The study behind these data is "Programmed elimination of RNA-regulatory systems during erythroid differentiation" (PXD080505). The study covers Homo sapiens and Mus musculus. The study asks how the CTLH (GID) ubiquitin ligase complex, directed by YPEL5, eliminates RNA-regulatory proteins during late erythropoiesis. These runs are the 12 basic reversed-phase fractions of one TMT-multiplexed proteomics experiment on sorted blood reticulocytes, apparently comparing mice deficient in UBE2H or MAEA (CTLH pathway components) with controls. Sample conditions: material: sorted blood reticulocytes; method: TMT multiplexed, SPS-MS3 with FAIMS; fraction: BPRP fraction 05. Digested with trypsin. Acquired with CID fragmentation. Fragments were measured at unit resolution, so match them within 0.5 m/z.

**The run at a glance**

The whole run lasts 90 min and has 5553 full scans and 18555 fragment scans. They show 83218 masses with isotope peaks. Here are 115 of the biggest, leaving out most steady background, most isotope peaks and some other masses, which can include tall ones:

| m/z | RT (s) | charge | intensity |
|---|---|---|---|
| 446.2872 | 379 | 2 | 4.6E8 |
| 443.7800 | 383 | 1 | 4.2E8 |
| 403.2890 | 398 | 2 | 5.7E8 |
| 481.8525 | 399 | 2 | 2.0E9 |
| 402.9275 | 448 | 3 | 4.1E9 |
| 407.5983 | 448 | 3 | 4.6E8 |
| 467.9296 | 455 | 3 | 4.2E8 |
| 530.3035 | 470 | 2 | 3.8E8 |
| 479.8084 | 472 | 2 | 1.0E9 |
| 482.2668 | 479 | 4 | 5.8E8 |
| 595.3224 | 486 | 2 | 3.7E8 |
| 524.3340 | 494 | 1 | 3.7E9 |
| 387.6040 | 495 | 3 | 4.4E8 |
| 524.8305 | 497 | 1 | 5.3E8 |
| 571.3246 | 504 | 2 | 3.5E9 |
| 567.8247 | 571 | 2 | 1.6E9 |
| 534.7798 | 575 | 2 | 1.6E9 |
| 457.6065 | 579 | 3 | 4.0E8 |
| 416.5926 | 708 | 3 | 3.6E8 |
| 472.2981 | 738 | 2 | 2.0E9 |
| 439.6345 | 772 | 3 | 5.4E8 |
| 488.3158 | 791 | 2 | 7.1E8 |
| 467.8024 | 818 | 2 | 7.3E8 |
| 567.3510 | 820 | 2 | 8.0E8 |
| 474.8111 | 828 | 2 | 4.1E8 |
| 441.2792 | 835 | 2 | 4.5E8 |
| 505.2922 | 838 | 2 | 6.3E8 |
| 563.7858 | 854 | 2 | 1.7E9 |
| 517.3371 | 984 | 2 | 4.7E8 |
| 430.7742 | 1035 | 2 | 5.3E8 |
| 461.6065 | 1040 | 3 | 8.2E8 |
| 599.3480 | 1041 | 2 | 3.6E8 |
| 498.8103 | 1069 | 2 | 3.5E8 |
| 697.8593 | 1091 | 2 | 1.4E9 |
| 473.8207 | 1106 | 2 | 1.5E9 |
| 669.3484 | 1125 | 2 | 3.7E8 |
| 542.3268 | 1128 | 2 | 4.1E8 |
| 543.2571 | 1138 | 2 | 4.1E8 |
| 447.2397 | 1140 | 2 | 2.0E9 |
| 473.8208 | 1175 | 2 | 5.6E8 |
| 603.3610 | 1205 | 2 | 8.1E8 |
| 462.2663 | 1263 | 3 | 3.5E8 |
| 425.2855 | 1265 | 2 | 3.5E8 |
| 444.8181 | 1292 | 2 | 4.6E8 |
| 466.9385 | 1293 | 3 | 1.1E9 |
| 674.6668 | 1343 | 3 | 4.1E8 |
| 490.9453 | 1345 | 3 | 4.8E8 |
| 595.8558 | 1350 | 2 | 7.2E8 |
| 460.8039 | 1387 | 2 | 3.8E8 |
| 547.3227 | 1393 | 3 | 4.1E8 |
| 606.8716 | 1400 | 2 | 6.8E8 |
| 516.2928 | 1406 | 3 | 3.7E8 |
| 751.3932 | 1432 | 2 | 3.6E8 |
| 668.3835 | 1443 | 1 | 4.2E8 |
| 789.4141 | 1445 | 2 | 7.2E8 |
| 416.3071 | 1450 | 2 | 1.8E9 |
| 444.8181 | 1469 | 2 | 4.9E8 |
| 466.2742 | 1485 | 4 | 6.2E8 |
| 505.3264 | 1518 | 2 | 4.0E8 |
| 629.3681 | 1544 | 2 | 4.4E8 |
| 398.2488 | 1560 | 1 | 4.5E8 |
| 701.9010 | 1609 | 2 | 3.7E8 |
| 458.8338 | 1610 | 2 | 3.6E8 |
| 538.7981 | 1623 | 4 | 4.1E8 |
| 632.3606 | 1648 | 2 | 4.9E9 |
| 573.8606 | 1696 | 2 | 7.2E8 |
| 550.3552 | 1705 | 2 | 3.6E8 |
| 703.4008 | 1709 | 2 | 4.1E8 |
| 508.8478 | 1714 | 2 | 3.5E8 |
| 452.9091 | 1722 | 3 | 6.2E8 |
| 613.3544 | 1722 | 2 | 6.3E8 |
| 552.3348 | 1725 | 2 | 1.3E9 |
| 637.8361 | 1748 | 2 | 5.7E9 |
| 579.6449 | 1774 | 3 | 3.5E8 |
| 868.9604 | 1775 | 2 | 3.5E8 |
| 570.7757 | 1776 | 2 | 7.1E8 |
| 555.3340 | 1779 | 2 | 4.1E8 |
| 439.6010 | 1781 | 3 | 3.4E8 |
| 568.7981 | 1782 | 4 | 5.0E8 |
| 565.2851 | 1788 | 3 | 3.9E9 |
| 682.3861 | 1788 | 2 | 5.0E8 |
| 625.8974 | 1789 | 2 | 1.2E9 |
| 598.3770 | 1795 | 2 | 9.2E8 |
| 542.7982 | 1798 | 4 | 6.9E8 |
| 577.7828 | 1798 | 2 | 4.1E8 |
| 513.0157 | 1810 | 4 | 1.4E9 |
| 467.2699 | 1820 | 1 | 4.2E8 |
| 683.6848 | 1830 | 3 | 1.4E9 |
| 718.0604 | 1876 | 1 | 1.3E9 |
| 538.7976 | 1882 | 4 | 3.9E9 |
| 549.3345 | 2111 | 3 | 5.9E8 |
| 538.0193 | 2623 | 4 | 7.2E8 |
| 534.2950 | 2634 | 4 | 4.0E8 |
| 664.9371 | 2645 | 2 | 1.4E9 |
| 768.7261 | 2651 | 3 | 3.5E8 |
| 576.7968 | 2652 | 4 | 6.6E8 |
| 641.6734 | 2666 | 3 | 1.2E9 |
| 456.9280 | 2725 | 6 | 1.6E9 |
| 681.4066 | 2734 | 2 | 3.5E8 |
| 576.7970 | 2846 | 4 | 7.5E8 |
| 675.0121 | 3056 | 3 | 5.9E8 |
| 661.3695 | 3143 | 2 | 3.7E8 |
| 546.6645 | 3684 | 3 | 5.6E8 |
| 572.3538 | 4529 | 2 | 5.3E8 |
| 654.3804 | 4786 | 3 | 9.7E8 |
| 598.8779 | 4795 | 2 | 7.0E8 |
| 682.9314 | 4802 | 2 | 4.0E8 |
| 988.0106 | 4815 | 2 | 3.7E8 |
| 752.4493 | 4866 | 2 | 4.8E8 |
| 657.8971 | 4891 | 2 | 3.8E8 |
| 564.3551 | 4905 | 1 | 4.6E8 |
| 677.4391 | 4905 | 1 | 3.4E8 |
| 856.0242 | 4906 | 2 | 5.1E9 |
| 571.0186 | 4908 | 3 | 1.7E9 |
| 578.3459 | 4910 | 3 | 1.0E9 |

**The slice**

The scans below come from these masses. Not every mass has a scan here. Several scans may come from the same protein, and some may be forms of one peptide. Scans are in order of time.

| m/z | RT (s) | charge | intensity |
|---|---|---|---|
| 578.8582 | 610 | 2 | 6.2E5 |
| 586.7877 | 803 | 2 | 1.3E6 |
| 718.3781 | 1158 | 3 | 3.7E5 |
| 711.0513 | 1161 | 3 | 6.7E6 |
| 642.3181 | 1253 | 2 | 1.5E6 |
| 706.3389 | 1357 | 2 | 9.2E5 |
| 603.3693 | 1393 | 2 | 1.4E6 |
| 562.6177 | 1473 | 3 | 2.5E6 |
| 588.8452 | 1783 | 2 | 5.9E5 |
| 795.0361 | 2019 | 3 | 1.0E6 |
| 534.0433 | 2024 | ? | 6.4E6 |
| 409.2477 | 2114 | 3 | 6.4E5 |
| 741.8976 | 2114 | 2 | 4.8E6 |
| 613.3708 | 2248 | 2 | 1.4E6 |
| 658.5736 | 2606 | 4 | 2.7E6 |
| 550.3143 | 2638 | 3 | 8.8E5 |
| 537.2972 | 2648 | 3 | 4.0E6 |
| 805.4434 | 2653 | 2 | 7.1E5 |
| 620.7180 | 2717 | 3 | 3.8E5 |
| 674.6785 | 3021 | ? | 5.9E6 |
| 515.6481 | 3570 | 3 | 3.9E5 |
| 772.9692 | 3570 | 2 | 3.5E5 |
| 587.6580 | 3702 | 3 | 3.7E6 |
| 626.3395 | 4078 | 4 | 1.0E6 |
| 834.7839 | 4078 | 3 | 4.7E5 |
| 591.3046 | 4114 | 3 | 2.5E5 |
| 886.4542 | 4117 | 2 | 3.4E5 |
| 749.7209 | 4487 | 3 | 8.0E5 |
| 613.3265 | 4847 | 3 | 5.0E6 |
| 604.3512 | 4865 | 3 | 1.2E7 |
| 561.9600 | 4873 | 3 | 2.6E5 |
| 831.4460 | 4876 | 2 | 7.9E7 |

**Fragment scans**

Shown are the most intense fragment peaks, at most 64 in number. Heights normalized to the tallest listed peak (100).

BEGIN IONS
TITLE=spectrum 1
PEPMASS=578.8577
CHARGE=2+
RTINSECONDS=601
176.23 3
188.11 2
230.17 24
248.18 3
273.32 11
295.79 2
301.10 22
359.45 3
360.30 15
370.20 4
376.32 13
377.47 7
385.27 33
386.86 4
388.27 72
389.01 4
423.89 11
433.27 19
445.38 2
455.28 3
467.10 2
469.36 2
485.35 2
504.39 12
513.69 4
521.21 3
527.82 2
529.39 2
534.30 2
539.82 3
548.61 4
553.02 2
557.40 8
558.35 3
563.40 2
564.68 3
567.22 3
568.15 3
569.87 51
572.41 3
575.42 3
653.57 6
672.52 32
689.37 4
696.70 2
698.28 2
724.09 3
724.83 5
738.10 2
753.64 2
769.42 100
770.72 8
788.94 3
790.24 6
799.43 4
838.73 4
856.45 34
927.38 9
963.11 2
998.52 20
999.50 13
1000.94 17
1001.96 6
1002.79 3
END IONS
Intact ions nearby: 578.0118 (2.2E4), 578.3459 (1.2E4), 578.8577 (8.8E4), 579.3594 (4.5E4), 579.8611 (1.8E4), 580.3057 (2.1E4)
Sequence: (tmt)-ASPPAAGK(tmt), probability 99%
Annotated peaks: 273.32 a1, 301.10 b1, 360.30 a2, 370.20 b2-H2O, 376.32 y1, 385.27 y6++, 388.27 b2, 433.27 y2, 485.35 b3, 504.39 y3, 557.40 y4-H2O, 569.87 prec-H2O++, 575.42 y4, 653.57 b5, 672.52 y5, 769.42 y6, 856.45 y7

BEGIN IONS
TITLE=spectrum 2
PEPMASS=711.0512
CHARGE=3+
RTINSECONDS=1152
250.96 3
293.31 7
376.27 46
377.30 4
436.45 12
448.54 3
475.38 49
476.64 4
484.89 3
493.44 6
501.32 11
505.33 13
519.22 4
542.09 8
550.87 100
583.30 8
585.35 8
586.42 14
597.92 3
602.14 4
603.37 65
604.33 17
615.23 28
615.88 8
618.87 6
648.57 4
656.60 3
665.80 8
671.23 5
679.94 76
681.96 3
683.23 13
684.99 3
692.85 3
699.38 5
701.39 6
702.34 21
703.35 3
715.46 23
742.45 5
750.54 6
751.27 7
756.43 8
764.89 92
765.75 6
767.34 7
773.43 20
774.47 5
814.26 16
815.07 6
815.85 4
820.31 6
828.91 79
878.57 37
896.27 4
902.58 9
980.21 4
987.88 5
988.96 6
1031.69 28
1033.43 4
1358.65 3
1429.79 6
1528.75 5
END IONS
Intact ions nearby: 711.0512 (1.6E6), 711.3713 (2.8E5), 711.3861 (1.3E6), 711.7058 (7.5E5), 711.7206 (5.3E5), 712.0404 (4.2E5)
Sequence: (tmt)-RDIQENDEEAVQVK(tmt), probability 99%
Annotated peaks: 376.27 y1, 377.30 y1 M+1, 436.45 b5++, 475.38 y2, 493.44 b6++, 501.32 b2, 550.87 b7++, 585.35 y3-H2O, 586.42 a3 or y3-NH3, 603.37 y3, 604.33 y3 M+1, 615.23 b8++, 679.94 b9++, 702.34 y4, 703.35 y4 M+1, 715.46 b10++, 742.45 b4, 750.54 y11-H2O++, 764.89 b11++, 773.43 y5, 774.47 y5 M+1, 828.91 b12++, 878.57 b13++, 902.58 y6, 1031.69 y7, 1358.65 b9, 1429.79 b10, 1528.75 b11

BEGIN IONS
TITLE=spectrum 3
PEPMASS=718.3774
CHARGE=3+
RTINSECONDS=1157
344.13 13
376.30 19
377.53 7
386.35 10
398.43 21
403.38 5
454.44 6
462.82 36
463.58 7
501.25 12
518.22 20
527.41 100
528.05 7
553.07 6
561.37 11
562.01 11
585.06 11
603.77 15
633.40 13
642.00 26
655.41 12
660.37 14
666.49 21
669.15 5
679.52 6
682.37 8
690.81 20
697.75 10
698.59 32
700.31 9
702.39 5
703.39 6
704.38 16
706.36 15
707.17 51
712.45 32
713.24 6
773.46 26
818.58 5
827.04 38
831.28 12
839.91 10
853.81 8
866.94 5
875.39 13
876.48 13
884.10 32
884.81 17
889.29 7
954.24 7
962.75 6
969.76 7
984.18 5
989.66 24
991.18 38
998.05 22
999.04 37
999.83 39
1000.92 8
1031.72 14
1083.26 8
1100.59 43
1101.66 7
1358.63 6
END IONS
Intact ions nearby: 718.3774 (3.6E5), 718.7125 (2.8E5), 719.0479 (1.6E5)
Against scan 2, the neutral mass is about 21.98 Da heavier. The peaks in common include scan 2's b2, y1, y4 and y5. Shifted by that mass, divided by the ion's charge: that scan's b9++ to 690.81, b12++ to 839.91.
Sequence: (tmt)-RDIQENDEEAVQVK(tmt) with a sodium ion in place of a proton (+21.982 Da) (unlocalised), probability 90%
Annotated peaks: 376.30 y1, 386.35 b1, 462.82 y6++, 501.25 b2, 527.41 y7++, 585.06 y8++, 642.00 y9++, 690.81 b9++, 702.39 y4, 706.36 y10++, 712.45 prec-H2O+++, 773.46 y5, 827.04 y12++, 839.91 b12++, 884.81 y13++, 1100.59 b7, 1101.66 b7 M+1

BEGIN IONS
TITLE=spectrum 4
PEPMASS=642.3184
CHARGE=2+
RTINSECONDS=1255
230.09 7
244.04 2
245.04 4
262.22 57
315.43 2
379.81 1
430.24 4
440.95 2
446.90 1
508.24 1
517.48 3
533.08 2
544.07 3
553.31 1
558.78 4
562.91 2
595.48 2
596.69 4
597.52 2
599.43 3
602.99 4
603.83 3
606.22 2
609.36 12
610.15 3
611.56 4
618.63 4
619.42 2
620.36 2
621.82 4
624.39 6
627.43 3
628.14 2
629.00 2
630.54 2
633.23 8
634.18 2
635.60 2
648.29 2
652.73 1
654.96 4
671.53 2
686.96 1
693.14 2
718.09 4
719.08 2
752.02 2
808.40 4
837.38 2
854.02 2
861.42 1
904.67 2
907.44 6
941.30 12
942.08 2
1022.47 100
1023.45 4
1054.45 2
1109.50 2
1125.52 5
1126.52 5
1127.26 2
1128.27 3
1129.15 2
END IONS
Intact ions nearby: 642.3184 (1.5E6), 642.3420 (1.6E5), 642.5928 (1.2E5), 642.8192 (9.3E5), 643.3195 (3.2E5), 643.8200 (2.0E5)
Sequence: (tmt)-ISSMC(cam)VDSR, probability 99%
Annotated peaks: 244.04 y2-H2O, 245.04 y2-NH3, 262.22 y2, 430.24 b2, 633.23 prec-H2O++, 808.40 b5, 837.38 y7-NH3, 907.44 b6, 941.30 y8, 1022.47 b7, 1023.45 b7 M+1, 1109.50 b8

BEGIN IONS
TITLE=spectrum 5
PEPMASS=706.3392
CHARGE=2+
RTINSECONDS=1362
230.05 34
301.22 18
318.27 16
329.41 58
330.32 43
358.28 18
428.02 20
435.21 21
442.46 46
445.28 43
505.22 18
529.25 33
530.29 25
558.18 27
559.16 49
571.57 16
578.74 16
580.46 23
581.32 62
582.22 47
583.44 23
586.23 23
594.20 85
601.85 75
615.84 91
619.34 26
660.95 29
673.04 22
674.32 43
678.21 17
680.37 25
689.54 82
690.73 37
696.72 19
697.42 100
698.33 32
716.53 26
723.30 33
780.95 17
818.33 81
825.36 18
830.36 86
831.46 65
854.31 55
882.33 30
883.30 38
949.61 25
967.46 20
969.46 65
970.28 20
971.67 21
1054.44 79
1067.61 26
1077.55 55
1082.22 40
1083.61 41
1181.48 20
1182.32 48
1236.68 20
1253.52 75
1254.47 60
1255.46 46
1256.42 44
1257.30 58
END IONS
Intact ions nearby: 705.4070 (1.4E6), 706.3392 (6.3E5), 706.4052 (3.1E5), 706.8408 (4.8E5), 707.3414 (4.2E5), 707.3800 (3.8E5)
Sequence: (tmt)-QSLMEMQC(cam)R, probability 99%
Annotated peaks: 358.28 b1, 445.28 b2, 594.20 y4, 697.42 prec-H2O++, 723.30 y5, 818.33 b5, 854.31 y6, 967.46 y7, 1054.44 y8, 1077.55 b7

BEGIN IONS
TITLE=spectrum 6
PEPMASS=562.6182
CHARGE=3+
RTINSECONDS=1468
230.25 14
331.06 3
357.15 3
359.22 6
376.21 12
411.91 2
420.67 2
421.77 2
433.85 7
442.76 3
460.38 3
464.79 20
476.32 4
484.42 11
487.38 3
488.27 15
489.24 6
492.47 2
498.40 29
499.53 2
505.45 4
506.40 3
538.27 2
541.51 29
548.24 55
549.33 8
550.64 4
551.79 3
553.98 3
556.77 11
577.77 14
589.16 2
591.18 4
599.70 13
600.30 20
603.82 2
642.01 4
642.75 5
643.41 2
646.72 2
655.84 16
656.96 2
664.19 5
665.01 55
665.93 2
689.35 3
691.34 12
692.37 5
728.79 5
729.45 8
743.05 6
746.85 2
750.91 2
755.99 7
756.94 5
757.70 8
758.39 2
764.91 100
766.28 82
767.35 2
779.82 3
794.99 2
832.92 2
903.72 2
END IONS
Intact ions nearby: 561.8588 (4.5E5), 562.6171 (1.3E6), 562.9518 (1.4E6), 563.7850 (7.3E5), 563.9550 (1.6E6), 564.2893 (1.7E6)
Sequence: (tmt)-EETPGTEWEK(tmt) with a sodium ion in place of a proton (+21.982 Da); the site is not settled, probability 40%
Annotated peaks: 376.21 y1, 488.27 b2 or y2-NH3, 498.40 b7++, 505.45 y2, 556.77 prec-H2O+++, 599.70 y8++, 691.34 y3, 692.37 y3 M+1

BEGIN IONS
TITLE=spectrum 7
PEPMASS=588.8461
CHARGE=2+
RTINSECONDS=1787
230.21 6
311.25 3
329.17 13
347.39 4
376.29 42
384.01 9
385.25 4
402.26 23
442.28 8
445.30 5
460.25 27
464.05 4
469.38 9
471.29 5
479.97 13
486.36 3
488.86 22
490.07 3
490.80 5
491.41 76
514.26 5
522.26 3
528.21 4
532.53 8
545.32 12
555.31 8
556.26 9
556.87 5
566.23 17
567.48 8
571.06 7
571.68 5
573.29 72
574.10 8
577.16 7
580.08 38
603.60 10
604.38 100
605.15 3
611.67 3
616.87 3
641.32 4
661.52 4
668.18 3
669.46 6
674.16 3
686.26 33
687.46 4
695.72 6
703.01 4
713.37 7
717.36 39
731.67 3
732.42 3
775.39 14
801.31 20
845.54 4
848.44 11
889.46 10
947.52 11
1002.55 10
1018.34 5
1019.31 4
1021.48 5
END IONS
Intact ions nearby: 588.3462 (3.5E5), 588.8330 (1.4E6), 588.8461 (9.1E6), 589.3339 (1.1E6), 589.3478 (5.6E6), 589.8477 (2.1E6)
Sequence: LSQMILDK(tmt), probability 99%
Annotated peaks: 311.25 b3-H2O, 329.17 b3, 376.29 y1, 442.28 b4-H2O, 460.25 b4, 479.97 y6-H2O++, 488.86 y6++, 491.41 y2, 545.32 a5, 555.31 b5-H2O, 556.26 b5-NH3, 573.29 b5, 574.10 b5 M+1, 580.08 prec-H2O++, 604.38 y3, 669.46 b6-NH3, 686.26 b6, 687.46 b6 M+1, 717.36 y4, 801.31 b7, 848.44 y5

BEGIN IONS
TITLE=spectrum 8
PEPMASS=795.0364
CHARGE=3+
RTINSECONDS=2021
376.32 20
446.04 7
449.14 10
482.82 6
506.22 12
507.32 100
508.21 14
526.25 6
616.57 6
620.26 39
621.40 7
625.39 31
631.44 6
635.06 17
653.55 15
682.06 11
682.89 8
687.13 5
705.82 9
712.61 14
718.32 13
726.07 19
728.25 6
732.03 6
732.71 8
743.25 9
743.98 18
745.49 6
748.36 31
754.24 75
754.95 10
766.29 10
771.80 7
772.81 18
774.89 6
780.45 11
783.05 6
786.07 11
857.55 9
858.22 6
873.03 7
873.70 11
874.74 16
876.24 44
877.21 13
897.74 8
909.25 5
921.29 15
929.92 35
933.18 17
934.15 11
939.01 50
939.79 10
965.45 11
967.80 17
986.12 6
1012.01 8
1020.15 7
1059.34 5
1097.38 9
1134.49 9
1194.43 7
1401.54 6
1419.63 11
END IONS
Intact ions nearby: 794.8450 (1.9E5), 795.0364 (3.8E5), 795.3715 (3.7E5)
Sequence: (ac)-M(ox)DGSGEQLGSGGPTSSEQIMK(tmt), probability 99%
Annotated peaks: 376.32 y1, 449.14 b4, 482.82 y6++, 506.22 b5, 507.32 y2, 508.21 y2 M+1, 526.25 y7++, 620.26 y3, 621.40 y3 M+1, 625.39 y9++, 635.06 b6, 726.07 y12++, 748.36 y4, 754.24 y13++ or b16++, 858.22 b8-H2O, 874.74 y15++, 876.24 b8, 929.92 b19-H2O++, 933.18 b9, 934.15 b9 M+1, 939.01 b19++, 967.80 y17++, 1020.15 b10, 1059.34 b11-H2O, 1097.38 y20++, 1134.49 b12 or y8-H2O, 1401.54 b15-H2O, 1419.63 b15

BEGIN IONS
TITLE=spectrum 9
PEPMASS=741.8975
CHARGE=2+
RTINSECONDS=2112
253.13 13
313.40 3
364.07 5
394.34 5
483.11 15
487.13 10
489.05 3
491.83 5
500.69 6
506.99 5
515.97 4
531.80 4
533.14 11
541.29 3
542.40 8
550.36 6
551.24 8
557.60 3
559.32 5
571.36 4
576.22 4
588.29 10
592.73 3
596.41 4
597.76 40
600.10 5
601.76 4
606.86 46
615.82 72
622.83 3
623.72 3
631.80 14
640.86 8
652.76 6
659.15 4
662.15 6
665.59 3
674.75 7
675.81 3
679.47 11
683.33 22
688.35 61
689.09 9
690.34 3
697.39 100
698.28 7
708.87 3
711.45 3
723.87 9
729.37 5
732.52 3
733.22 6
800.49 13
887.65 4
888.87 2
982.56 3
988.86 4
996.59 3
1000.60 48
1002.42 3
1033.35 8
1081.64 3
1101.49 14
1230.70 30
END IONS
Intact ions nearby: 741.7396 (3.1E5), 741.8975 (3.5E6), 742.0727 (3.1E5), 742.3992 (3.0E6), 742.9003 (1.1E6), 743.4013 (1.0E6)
Sequence: EK(tmt)LEASITEYA, probability 99%
Annotated peaks: 253.13 y2, 364.07 y3-H2O, 483.11 y4, 487.13 b2, 542.40 b8-H2O++, 551.24 b8++, 596.41 y5, 606.86 b9-H2O++, 615.82 b9++, 683.33 y6, 688.35 b10-H2O++, 697.39 b10++, 711.45 b4-H2O, 729.37 b4, 800.49 b5, 887.65 b6, 982.56 b7-H2O, 996.59 y9, 1000.60 b7, 1230.70 b9

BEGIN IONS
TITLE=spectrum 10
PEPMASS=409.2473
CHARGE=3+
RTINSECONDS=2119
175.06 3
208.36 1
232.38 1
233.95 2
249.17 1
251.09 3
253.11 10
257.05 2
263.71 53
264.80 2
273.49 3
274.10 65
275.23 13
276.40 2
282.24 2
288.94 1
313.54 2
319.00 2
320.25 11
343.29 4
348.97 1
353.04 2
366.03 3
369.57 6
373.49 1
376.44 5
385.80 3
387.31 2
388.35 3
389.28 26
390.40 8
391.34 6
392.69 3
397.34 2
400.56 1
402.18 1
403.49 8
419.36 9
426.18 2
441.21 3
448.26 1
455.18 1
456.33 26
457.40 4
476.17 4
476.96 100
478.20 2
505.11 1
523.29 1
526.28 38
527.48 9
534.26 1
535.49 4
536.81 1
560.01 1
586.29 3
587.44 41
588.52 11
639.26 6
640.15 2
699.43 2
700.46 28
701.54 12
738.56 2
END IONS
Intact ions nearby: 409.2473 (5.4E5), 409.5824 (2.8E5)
Sequence: (tmt)-LIMLHDVR, probability 99%
Annotated peaks: 175.06 y1, 263.71 y4++, 274.10 y2, 320.25 y5++, 343.29 b1, 385.80 y6++, 389.28 y3, 390.40 y3 M+1, 419.36 b5++, 456.33 b2, 457.40 b2 M+1, 476.96 b6++, 526.28 y4 or b7++, 587.44 b3, 588.52 b3 M+1, 700.46 b4, 701.54 b4 M+1

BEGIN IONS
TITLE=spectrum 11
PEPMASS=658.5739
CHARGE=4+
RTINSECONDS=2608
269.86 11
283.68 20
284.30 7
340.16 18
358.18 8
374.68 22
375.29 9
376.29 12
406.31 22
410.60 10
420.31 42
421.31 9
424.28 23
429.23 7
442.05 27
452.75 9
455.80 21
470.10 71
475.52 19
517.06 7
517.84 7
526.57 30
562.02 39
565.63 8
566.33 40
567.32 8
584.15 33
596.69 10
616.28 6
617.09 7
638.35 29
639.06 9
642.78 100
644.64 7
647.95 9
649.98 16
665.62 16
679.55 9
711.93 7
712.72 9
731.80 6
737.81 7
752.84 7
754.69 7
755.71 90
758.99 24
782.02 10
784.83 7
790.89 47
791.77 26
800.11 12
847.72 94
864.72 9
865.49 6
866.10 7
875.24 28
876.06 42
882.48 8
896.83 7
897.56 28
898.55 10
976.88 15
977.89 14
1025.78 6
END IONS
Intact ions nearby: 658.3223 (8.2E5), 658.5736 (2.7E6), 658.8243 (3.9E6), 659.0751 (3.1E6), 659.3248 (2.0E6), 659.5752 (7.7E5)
Sequence: (tmt)-QAHLC(cam)VLASNC(cam)DEPM(ox)YVK(tmt) + a sodium ion in place of a proton (+21.982 Da) (site open), probability 90%
Annotated peaks: 283.68 b3++, 340.16 b4++, 376.29 y1, 420.31 b5++, 429.23 b2, 442.05 y5++, 470.10 b6++, 475.52 y2, 526.57 b7++, 562.02 b8++, 566.33 b3, 567.32 b3 M+1, 638.35 y3, 679.55 b4, 711.93 y9++, 755.71 y10++, 758.99 y17+++, 782.02 y11-H2O++, 790.89 y11++, 800.11 b12++, 847.72 y12++, 882.48 y5, 896.83 y13++, 976.88 y14++

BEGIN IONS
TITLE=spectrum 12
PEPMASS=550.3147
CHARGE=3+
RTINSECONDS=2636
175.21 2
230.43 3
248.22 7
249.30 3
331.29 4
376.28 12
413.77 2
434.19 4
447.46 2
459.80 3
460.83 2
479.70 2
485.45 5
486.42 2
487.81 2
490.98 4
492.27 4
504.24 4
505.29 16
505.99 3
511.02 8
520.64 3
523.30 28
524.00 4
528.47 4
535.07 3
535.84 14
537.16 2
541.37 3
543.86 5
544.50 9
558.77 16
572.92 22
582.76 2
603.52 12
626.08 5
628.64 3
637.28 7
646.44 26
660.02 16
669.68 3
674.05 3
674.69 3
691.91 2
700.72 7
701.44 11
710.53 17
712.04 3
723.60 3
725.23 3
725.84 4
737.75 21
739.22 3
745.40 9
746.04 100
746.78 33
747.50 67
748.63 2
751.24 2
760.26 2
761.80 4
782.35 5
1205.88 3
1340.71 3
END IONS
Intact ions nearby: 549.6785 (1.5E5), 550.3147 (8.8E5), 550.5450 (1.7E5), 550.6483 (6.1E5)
Sequence: (tmt)-TLPQLPNEEK(tmt) with a sodium ion in place of a proton (+21.982 Da); the site is not settled, probability 90%
Annotated peaks: 331.29 b1, 376.28 y1, 434.19 y5++, 490.98 y6++, 505.29 y2, 523.30 b3-H2O, 541.37 b3, 544.50 prec-H2O+++, 572.92 b8++, 603.52 y8++, 637.28 b9++, 660.02 y9++, 782.35 b5

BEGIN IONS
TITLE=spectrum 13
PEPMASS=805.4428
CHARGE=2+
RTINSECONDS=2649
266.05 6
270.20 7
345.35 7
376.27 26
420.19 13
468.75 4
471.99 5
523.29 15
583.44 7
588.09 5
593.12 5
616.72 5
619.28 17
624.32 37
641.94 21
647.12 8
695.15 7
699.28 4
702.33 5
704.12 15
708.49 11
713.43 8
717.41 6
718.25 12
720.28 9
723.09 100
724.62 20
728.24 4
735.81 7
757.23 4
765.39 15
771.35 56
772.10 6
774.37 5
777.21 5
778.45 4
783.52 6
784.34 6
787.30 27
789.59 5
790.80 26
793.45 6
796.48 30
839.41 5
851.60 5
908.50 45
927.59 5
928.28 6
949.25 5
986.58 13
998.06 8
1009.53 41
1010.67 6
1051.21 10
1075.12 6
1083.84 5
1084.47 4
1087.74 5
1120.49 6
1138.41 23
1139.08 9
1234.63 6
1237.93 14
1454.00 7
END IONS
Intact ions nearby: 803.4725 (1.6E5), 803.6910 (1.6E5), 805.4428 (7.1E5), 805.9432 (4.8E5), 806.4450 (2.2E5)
Sequence: TTGIVETHFTFK(tmt), probability 99%
Annotated peaks: 345.35 a4, 376.27 y1, 420.19 b8++, 523.29 y2, 583.44 b6-H2O, 619.28 y8++, 624.32 y3, 702.33 b7, 771.35 y4, 796.48 prec-H2O++, 839.41 b8, 908.50 y5, 986.58 b9, 1009.53 y6, 1010.67 y6 M+1, 1120.49 y7-H2O, 1138.41 y7, 1234.63 b11, 1237.93 y8

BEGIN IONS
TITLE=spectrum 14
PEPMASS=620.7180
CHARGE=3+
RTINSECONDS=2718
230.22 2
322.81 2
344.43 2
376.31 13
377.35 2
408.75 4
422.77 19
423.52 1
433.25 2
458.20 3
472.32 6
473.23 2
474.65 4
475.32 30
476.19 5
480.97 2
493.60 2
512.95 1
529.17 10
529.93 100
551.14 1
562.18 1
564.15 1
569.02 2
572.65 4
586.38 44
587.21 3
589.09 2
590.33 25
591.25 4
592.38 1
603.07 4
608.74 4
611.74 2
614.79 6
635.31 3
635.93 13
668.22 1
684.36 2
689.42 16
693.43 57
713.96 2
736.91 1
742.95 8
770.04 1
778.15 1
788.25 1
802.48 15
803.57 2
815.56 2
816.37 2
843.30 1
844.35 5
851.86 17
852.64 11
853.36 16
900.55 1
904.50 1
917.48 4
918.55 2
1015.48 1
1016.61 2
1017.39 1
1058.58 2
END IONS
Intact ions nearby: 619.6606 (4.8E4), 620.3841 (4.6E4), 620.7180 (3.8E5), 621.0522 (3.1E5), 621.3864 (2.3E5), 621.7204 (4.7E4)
Sequence: (tmt)-K(tmt)GAEVDLVDVK(tmt), probability 99%
Annotated peaks: 376.31 y1, 377.35 y1 M+1, 422.77 b4++, 458.20 y2-NH3, 472.32 b5++, 475.32 y2, 476.19 y2 M+1, 529.93 b6++, 586.38 b7++, 590.33 y3, 591.25 y3 M+1, 608.74 y9++, 614.79 prec-H2O+++, 635.93 b8++, 689.42 y4, 693.43 b9++, 742.95 b10++, 802.48 y5, 803.57 y5 M+1, 844.35 b4, 917.48 y6, 918.55 y6 M+1, 1016.61 y7, 1058.58 b6

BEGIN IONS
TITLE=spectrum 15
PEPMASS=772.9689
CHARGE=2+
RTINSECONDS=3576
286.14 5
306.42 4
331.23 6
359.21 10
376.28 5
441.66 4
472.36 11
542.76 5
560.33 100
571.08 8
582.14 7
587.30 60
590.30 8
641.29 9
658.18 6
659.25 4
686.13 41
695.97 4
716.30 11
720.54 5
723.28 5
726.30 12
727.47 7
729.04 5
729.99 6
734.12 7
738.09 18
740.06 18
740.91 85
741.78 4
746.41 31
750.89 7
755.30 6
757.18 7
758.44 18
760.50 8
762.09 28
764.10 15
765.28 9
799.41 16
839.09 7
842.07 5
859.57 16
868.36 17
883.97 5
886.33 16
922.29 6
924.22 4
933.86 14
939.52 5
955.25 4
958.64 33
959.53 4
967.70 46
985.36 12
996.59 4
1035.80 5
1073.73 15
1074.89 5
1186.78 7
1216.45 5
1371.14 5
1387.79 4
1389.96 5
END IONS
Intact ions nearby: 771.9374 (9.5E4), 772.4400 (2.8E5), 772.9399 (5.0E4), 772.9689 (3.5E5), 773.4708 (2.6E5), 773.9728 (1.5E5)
Sequence: (tmt)-EIDVISVPSK(tmt), probability 99%
Annotated peaks: 331.23 a1, 359.21 b1, 376.28 y1, 472.36 b2, 560.33 y3, 587.30 b3, 746.41 y5, 764.10 prec-H2O++, 799.41 b5, 859.57 y6, 868.36 b6-H2O, 958.64 y7, 959.53 y7 M+1, 1073.73 y8, 1074.89 y8 M+1, 1186.78 y9

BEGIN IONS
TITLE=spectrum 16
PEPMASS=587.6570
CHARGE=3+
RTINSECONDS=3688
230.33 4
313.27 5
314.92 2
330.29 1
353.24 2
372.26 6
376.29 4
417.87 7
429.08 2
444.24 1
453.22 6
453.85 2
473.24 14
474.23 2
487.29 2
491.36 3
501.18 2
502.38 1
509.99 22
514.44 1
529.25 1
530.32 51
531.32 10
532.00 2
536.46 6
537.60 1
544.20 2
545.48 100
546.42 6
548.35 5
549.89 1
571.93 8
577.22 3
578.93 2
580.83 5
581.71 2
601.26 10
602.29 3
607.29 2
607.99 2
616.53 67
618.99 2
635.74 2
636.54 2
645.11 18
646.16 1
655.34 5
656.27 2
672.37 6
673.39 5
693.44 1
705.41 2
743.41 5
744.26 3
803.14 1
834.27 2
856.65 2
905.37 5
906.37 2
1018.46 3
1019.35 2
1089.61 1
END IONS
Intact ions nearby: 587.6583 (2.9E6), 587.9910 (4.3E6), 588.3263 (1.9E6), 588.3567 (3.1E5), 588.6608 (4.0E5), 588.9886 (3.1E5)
Sequence: unidentified

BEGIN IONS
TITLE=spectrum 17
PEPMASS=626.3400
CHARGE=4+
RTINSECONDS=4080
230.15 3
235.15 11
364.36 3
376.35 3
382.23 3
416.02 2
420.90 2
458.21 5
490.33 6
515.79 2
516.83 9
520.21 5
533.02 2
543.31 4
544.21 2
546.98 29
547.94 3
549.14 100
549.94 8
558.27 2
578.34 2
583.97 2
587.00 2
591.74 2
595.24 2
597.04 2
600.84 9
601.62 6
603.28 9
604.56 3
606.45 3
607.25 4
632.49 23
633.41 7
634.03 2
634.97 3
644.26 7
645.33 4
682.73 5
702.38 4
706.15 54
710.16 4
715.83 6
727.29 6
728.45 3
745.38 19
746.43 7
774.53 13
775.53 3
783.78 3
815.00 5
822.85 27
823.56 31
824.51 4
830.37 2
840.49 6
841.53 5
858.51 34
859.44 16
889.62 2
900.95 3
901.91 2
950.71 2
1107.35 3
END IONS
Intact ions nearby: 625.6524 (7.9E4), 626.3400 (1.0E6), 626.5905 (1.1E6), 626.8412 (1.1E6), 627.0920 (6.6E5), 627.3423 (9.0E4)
Sequence: (tmt)-LDGETIPHFPANQEVLNK(tmt) with a sodium ion in place of a proton (+21.982 Da) (unlocalised), probability 90%
Annotated peaks: 376.35 y1, 458.21 b2, 490.33 y2, 516.83 y11+++, 546.98 b8++, 549.14 y12+++, 603.28 y3, 632.49 y9++, 644.26 b4, 645.33 b4 M+1, 702.38 y4, 706.15 y10++, 745.38 b5, 746.43 b5 M+1, 774.53 y11++, 822.85 y12++, 840.49 b6-H2O, 858.51 b6, 859.44 b6 M+1, 900.95 b14++

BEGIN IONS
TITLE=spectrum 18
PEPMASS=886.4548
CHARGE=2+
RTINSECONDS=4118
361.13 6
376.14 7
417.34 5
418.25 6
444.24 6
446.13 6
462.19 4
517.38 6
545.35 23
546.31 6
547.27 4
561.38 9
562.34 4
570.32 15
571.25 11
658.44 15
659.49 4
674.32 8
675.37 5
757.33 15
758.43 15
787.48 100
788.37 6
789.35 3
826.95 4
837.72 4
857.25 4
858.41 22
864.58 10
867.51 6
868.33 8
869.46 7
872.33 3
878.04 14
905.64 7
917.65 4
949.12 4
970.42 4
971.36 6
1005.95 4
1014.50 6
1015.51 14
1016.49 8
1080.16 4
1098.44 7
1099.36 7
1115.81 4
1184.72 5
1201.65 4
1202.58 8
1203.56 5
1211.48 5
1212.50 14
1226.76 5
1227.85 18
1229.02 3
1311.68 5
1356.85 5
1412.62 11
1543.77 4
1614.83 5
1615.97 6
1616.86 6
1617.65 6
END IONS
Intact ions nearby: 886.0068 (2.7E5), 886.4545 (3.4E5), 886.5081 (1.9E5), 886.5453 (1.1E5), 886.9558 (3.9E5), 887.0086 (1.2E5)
Sequence: (tmt)-MTVLQNYFEQNR, probability 90%
Annotated peaks: 361.13 b1, 417.34 y3, 444.24 b2-H2O, 462.19 b2, 561.38 b3, 562.34 b3 M+1, 674.32 b4, 970.42 y7, 1098.44 y8, 1211.48 y9, 1226.76 b8

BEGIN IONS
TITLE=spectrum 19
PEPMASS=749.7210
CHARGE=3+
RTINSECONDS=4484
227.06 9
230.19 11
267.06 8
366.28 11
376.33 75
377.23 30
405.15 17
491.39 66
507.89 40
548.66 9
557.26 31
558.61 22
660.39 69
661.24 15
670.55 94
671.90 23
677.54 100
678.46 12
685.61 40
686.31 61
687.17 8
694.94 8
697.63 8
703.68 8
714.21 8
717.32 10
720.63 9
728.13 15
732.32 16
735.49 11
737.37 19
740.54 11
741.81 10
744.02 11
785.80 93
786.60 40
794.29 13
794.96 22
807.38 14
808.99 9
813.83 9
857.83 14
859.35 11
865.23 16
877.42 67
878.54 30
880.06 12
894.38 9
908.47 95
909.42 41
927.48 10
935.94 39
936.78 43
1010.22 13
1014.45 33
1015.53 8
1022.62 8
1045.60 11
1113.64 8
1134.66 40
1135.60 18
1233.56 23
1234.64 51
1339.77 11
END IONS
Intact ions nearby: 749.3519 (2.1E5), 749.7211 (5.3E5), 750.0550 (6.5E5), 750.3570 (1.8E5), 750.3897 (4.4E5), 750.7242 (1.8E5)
Sequence: (tmt)-FPADFTPEVHEAWDK(tmt), probability 99%
Annotated peaks: 376.33 y1, 491.39 y2, 507.89 y6++, 557.26 y7++, 660.39 b4, 661.24 b4 M+1, 670.55 y9++, 677.54 y3, 678.46 y3 M+1, 686.31 b10++, 744.02 prec-H2O+++, 785.80 b12++, 794.29 y11++, 807.38 b5, 877.42 y5, 878.54 y5 M+1, 908.47 b6, 909.42 b6 M+1, 935.94 y14++, 936.78 b14++, 1014.45 y6, 1015.53 y6 M+1, 1113.64 y7, 1134.66 b8, 1135.60 b8 M+1, 1233.56 b9, 1339.77 y9

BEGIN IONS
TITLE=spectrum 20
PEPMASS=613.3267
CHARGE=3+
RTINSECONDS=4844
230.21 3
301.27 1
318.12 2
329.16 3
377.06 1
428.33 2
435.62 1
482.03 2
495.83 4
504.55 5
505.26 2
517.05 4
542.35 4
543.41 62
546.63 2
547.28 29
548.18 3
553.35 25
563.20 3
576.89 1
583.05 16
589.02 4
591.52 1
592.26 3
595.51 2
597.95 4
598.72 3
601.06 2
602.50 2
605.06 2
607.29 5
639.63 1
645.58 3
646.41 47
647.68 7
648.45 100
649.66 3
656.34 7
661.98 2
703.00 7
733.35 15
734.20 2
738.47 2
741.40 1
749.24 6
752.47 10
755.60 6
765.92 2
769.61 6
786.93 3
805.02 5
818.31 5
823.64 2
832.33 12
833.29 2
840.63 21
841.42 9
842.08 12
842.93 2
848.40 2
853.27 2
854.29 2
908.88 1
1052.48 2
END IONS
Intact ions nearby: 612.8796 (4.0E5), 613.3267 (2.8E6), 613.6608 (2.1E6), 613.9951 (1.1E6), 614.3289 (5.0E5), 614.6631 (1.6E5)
Sequence: (tmt)-VVDLLAQDADIVC(cam)R and a sodium ion in place of a proton (+21.982 Da), position not fixed by the fragments, probability 90%
Annotated peaks: 329.16 b1, 428.33 b2, 543.41 b3, 547.28 y4, 548.18 y4 M+1, 553.35 b8++, 583.05 y10-H2O++, 589.02 b9++, 646.41 b10++, 648.45 y11++, 656.34 b4, 703.00 b11++, 733.35 y6, 734.20 y6 M+1, 752.47 b12++, 755.60 y13++, 769.61 b5, 832.33 b13++, 840.63 b6

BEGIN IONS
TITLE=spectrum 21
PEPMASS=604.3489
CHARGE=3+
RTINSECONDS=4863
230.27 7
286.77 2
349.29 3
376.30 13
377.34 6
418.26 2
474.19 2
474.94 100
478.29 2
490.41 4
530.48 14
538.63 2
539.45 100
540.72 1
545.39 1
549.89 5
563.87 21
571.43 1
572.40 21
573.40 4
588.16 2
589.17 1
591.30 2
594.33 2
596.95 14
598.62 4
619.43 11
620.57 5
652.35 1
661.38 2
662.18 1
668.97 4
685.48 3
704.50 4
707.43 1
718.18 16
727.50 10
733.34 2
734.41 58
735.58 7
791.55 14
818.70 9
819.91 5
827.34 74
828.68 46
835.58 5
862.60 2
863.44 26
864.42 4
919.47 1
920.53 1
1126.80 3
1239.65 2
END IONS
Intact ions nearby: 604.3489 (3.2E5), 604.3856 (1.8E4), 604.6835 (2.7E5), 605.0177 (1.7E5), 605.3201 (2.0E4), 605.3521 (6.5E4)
Sequence: no reliable match

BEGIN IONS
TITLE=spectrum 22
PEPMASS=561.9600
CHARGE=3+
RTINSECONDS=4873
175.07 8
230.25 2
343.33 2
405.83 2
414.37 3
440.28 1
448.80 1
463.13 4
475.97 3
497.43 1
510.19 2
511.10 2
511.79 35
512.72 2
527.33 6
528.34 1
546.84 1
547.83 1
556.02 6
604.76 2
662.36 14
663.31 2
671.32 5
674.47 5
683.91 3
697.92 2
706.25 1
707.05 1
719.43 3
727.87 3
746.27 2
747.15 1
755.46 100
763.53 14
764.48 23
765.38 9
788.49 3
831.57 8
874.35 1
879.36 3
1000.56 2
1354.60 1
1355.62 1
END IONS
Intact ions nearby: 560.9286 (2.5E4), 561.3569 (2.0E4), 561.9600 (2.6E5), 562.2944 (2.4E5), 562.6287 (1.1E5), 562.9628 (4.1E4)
Sequence: no peptide assigned

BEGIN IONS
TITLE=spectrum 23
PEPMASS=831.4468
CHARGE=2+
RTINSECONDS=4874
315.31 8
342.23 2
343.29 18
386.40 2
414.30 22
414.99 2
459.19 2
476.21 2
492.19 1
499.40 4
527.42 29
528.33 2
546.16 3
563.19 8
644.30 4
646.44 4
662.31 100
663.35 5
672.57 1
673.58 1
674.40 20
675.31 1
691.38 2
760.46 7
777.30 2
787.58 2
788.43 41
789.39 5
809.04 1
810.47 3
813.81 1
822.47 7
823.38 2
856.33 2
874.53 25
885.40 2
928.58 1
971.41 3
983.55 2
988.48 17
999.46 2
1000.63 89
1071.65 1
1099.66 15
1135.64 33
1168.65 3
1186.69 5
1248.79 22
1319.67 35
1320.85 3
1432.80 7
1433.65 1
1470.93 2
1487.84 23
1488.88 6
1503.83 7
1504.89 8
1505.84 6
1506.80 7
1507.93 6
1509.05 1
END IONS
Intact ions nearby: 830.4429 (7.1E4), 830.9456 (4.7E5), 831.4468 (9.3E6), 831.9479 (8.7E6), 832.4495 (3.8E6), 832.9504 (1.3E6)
Sequence: (tmt)-LALFNPDVSWDR, probability 99%
Annotated peaks: 315.31 a1, 343.29 b1, 386.40 a2, 414.30 b2, 476.21 y3, 499.40 a3, 527.42 b3, 528.33 b3 M+1, 563.19 y4, 644.30 y5-H2O, 646.44 a4, 662.31 y5, 663.35 y5 M+1, 674.40 b4, 675.31 b4 M+1, 777.30 y6, 788.43 b5, 789.39 b5 M+1, 822.47 prec-H2O++, 874.53 y7, 971.41 y8-NH3, 983.55 b7-NH3, 988.48 y8, 1000.63 b7, 1099.66 b8, 1135.64 y9, 1168.65 b9-H2O, 1186.69 b9, 1248.79 y10, 1319.67 y11, 1320.85 y11 M+1, 1487.84 b11, 1488.88 b11 M+1

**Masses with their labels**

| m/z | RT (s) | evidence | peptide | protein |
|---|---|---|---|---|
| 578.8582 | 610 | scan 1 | (tmt)-ASPPAAGK(tmt) | Larp4b |
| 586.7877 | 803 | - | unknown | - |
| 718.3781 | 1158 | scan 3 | (tmt)-RDIQENDEEAVQVK(tmt) plus a sodium ion in place of a proton (+21.982 Da), site not determined | Psmd11 |
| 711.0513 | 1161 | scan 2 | (tmt)-RDIQENDEEAVQVK(tmt) | Psmd11 |
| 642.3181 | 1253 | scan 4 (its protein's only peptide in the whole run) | (tmt)-ISSMC(cam)VDSR | Vps35l (rests on one peptide) |
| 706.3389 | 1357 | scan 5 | (tmt)-QSLMEMQC(cam)R | Optn |
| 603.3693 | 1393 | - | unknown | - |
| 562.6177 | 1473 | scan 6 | (tmt)-EETPGTEWEK(tmt) plus a sodium ion in place of a proton (+21.982 Da), site not determined (only a guess) | Cltb, if the peptide is right |
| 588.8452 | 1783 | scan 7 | LSQMILDK(tmt) | Psmd11 |
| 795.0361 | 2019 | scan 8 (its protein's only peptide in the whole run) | (ac)-M(ox)DGSGEQLGSGGPTSSEQIMK(tmt) | Bax (rests on one peptide) |
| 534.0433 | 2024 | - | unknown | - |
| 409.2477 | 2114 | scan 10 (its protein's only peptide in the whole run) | (tmt)-LIMLHDVR | Trappc2b (rests on one peptide) |
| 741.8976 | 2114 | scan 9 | EK(tmt)LEASITEYA | Txn |
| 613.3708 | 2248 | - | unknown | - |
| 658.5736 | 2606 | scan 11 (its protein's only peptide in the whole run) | (tmt)-QAHLC(cam)VLASNC(cam)DEPM(ox)YVK(tmt) and a sodium ion in place of a proton (+21.982 Da), position not fixed by the fragments | Rps12 (rests on one peptide) |
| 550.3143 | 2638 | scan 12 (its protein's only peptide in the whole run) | (tmt)-TLPQLPNEEK(tmt) plus a sodium ion in place of a proton (+21.982 Da), site not determined | Cep170 (rests on one peptide) |
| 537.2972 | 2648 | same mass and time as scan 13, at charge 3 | TTGIVETHFTFK(tmt) | Gnai2 (or a close relative) |
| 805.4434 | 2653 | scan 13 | TTGIVETHFTFK(tmt) | Gnai2 (or a close relative) |
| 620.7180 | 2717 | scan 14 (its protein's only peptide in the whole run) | (tmt)-K(tmt)GAEVDLVDVK(tmt) | Asb1 (rests on one peptide) |
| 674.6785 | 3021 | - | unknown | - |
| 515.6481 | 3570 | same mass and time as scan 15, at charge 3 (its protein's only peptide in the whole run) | (tmt)-EIDVISVPSK(tmt) | Kif2c (rests on one peptide) |
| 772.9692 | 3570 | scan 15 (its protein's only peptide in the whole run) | (tmt)-EIDVISVPSK(tmt) | Kif2c (rests on one peptide) |
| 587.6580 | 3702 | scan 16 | unknown | - |
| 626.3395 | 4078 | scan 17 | (tmt)-LDGETIPHFPANQEVLNK(tmt) with a sodium ion in place of a proton (+21.982 Da); the site is not settled | Adss2 |
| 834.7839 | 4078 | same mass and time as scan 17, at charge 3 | (tmt)-LDGETIPHFPANQEVLNK(tmt) and a sodium ion in place of a proton (+21.982 Da), position not fixed by the fragments | Adss2 |
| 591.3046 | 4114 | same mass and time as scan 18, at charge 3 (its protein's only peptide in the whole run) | (tmt)-MTVLQNYFEQNR | Atp6v1g1 (rests on one peptide) |
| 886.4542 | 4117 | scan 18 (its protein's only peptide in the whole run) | (tmt)-MTVLQNYFEQNR | Atp6v1g1 (rests on one peptide) |
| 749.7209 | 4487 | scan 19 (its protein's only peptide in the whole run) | (tmt)-FPADFTPEVHEAWDK(tmt) | Hbz (or a close relative) (rests on one peptide) |
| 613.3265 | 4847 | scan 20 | (tmt)-VVDLLAQDADIVC(cam)R + a sodium ion in place of a proton (+21.982 Da) (site open) | Adss2 |
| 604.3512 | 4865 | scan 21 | unknown | - |
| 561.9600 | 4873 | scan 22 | unknown | - |
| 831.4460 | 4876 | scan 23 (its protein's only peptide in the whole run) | (tmt)-LALFNPDVSWDR | Ndufa4 (rests on one peptide) |

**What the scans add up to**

- Scans 2, 3 and 7: 2 peptides of 26S proteasome non-ATPase regulatory subunit 11 (Psmd11, Q8BG32). These scans cover residues 33-46 and 365-372 of its 422 residues.
- Scans 17 and 20: 2 peptides of Adenylosuccinate synthetase isozyme 2 (Adss2, P46664). These scans cover residues 46-59 and 380-397 of its 456 residues.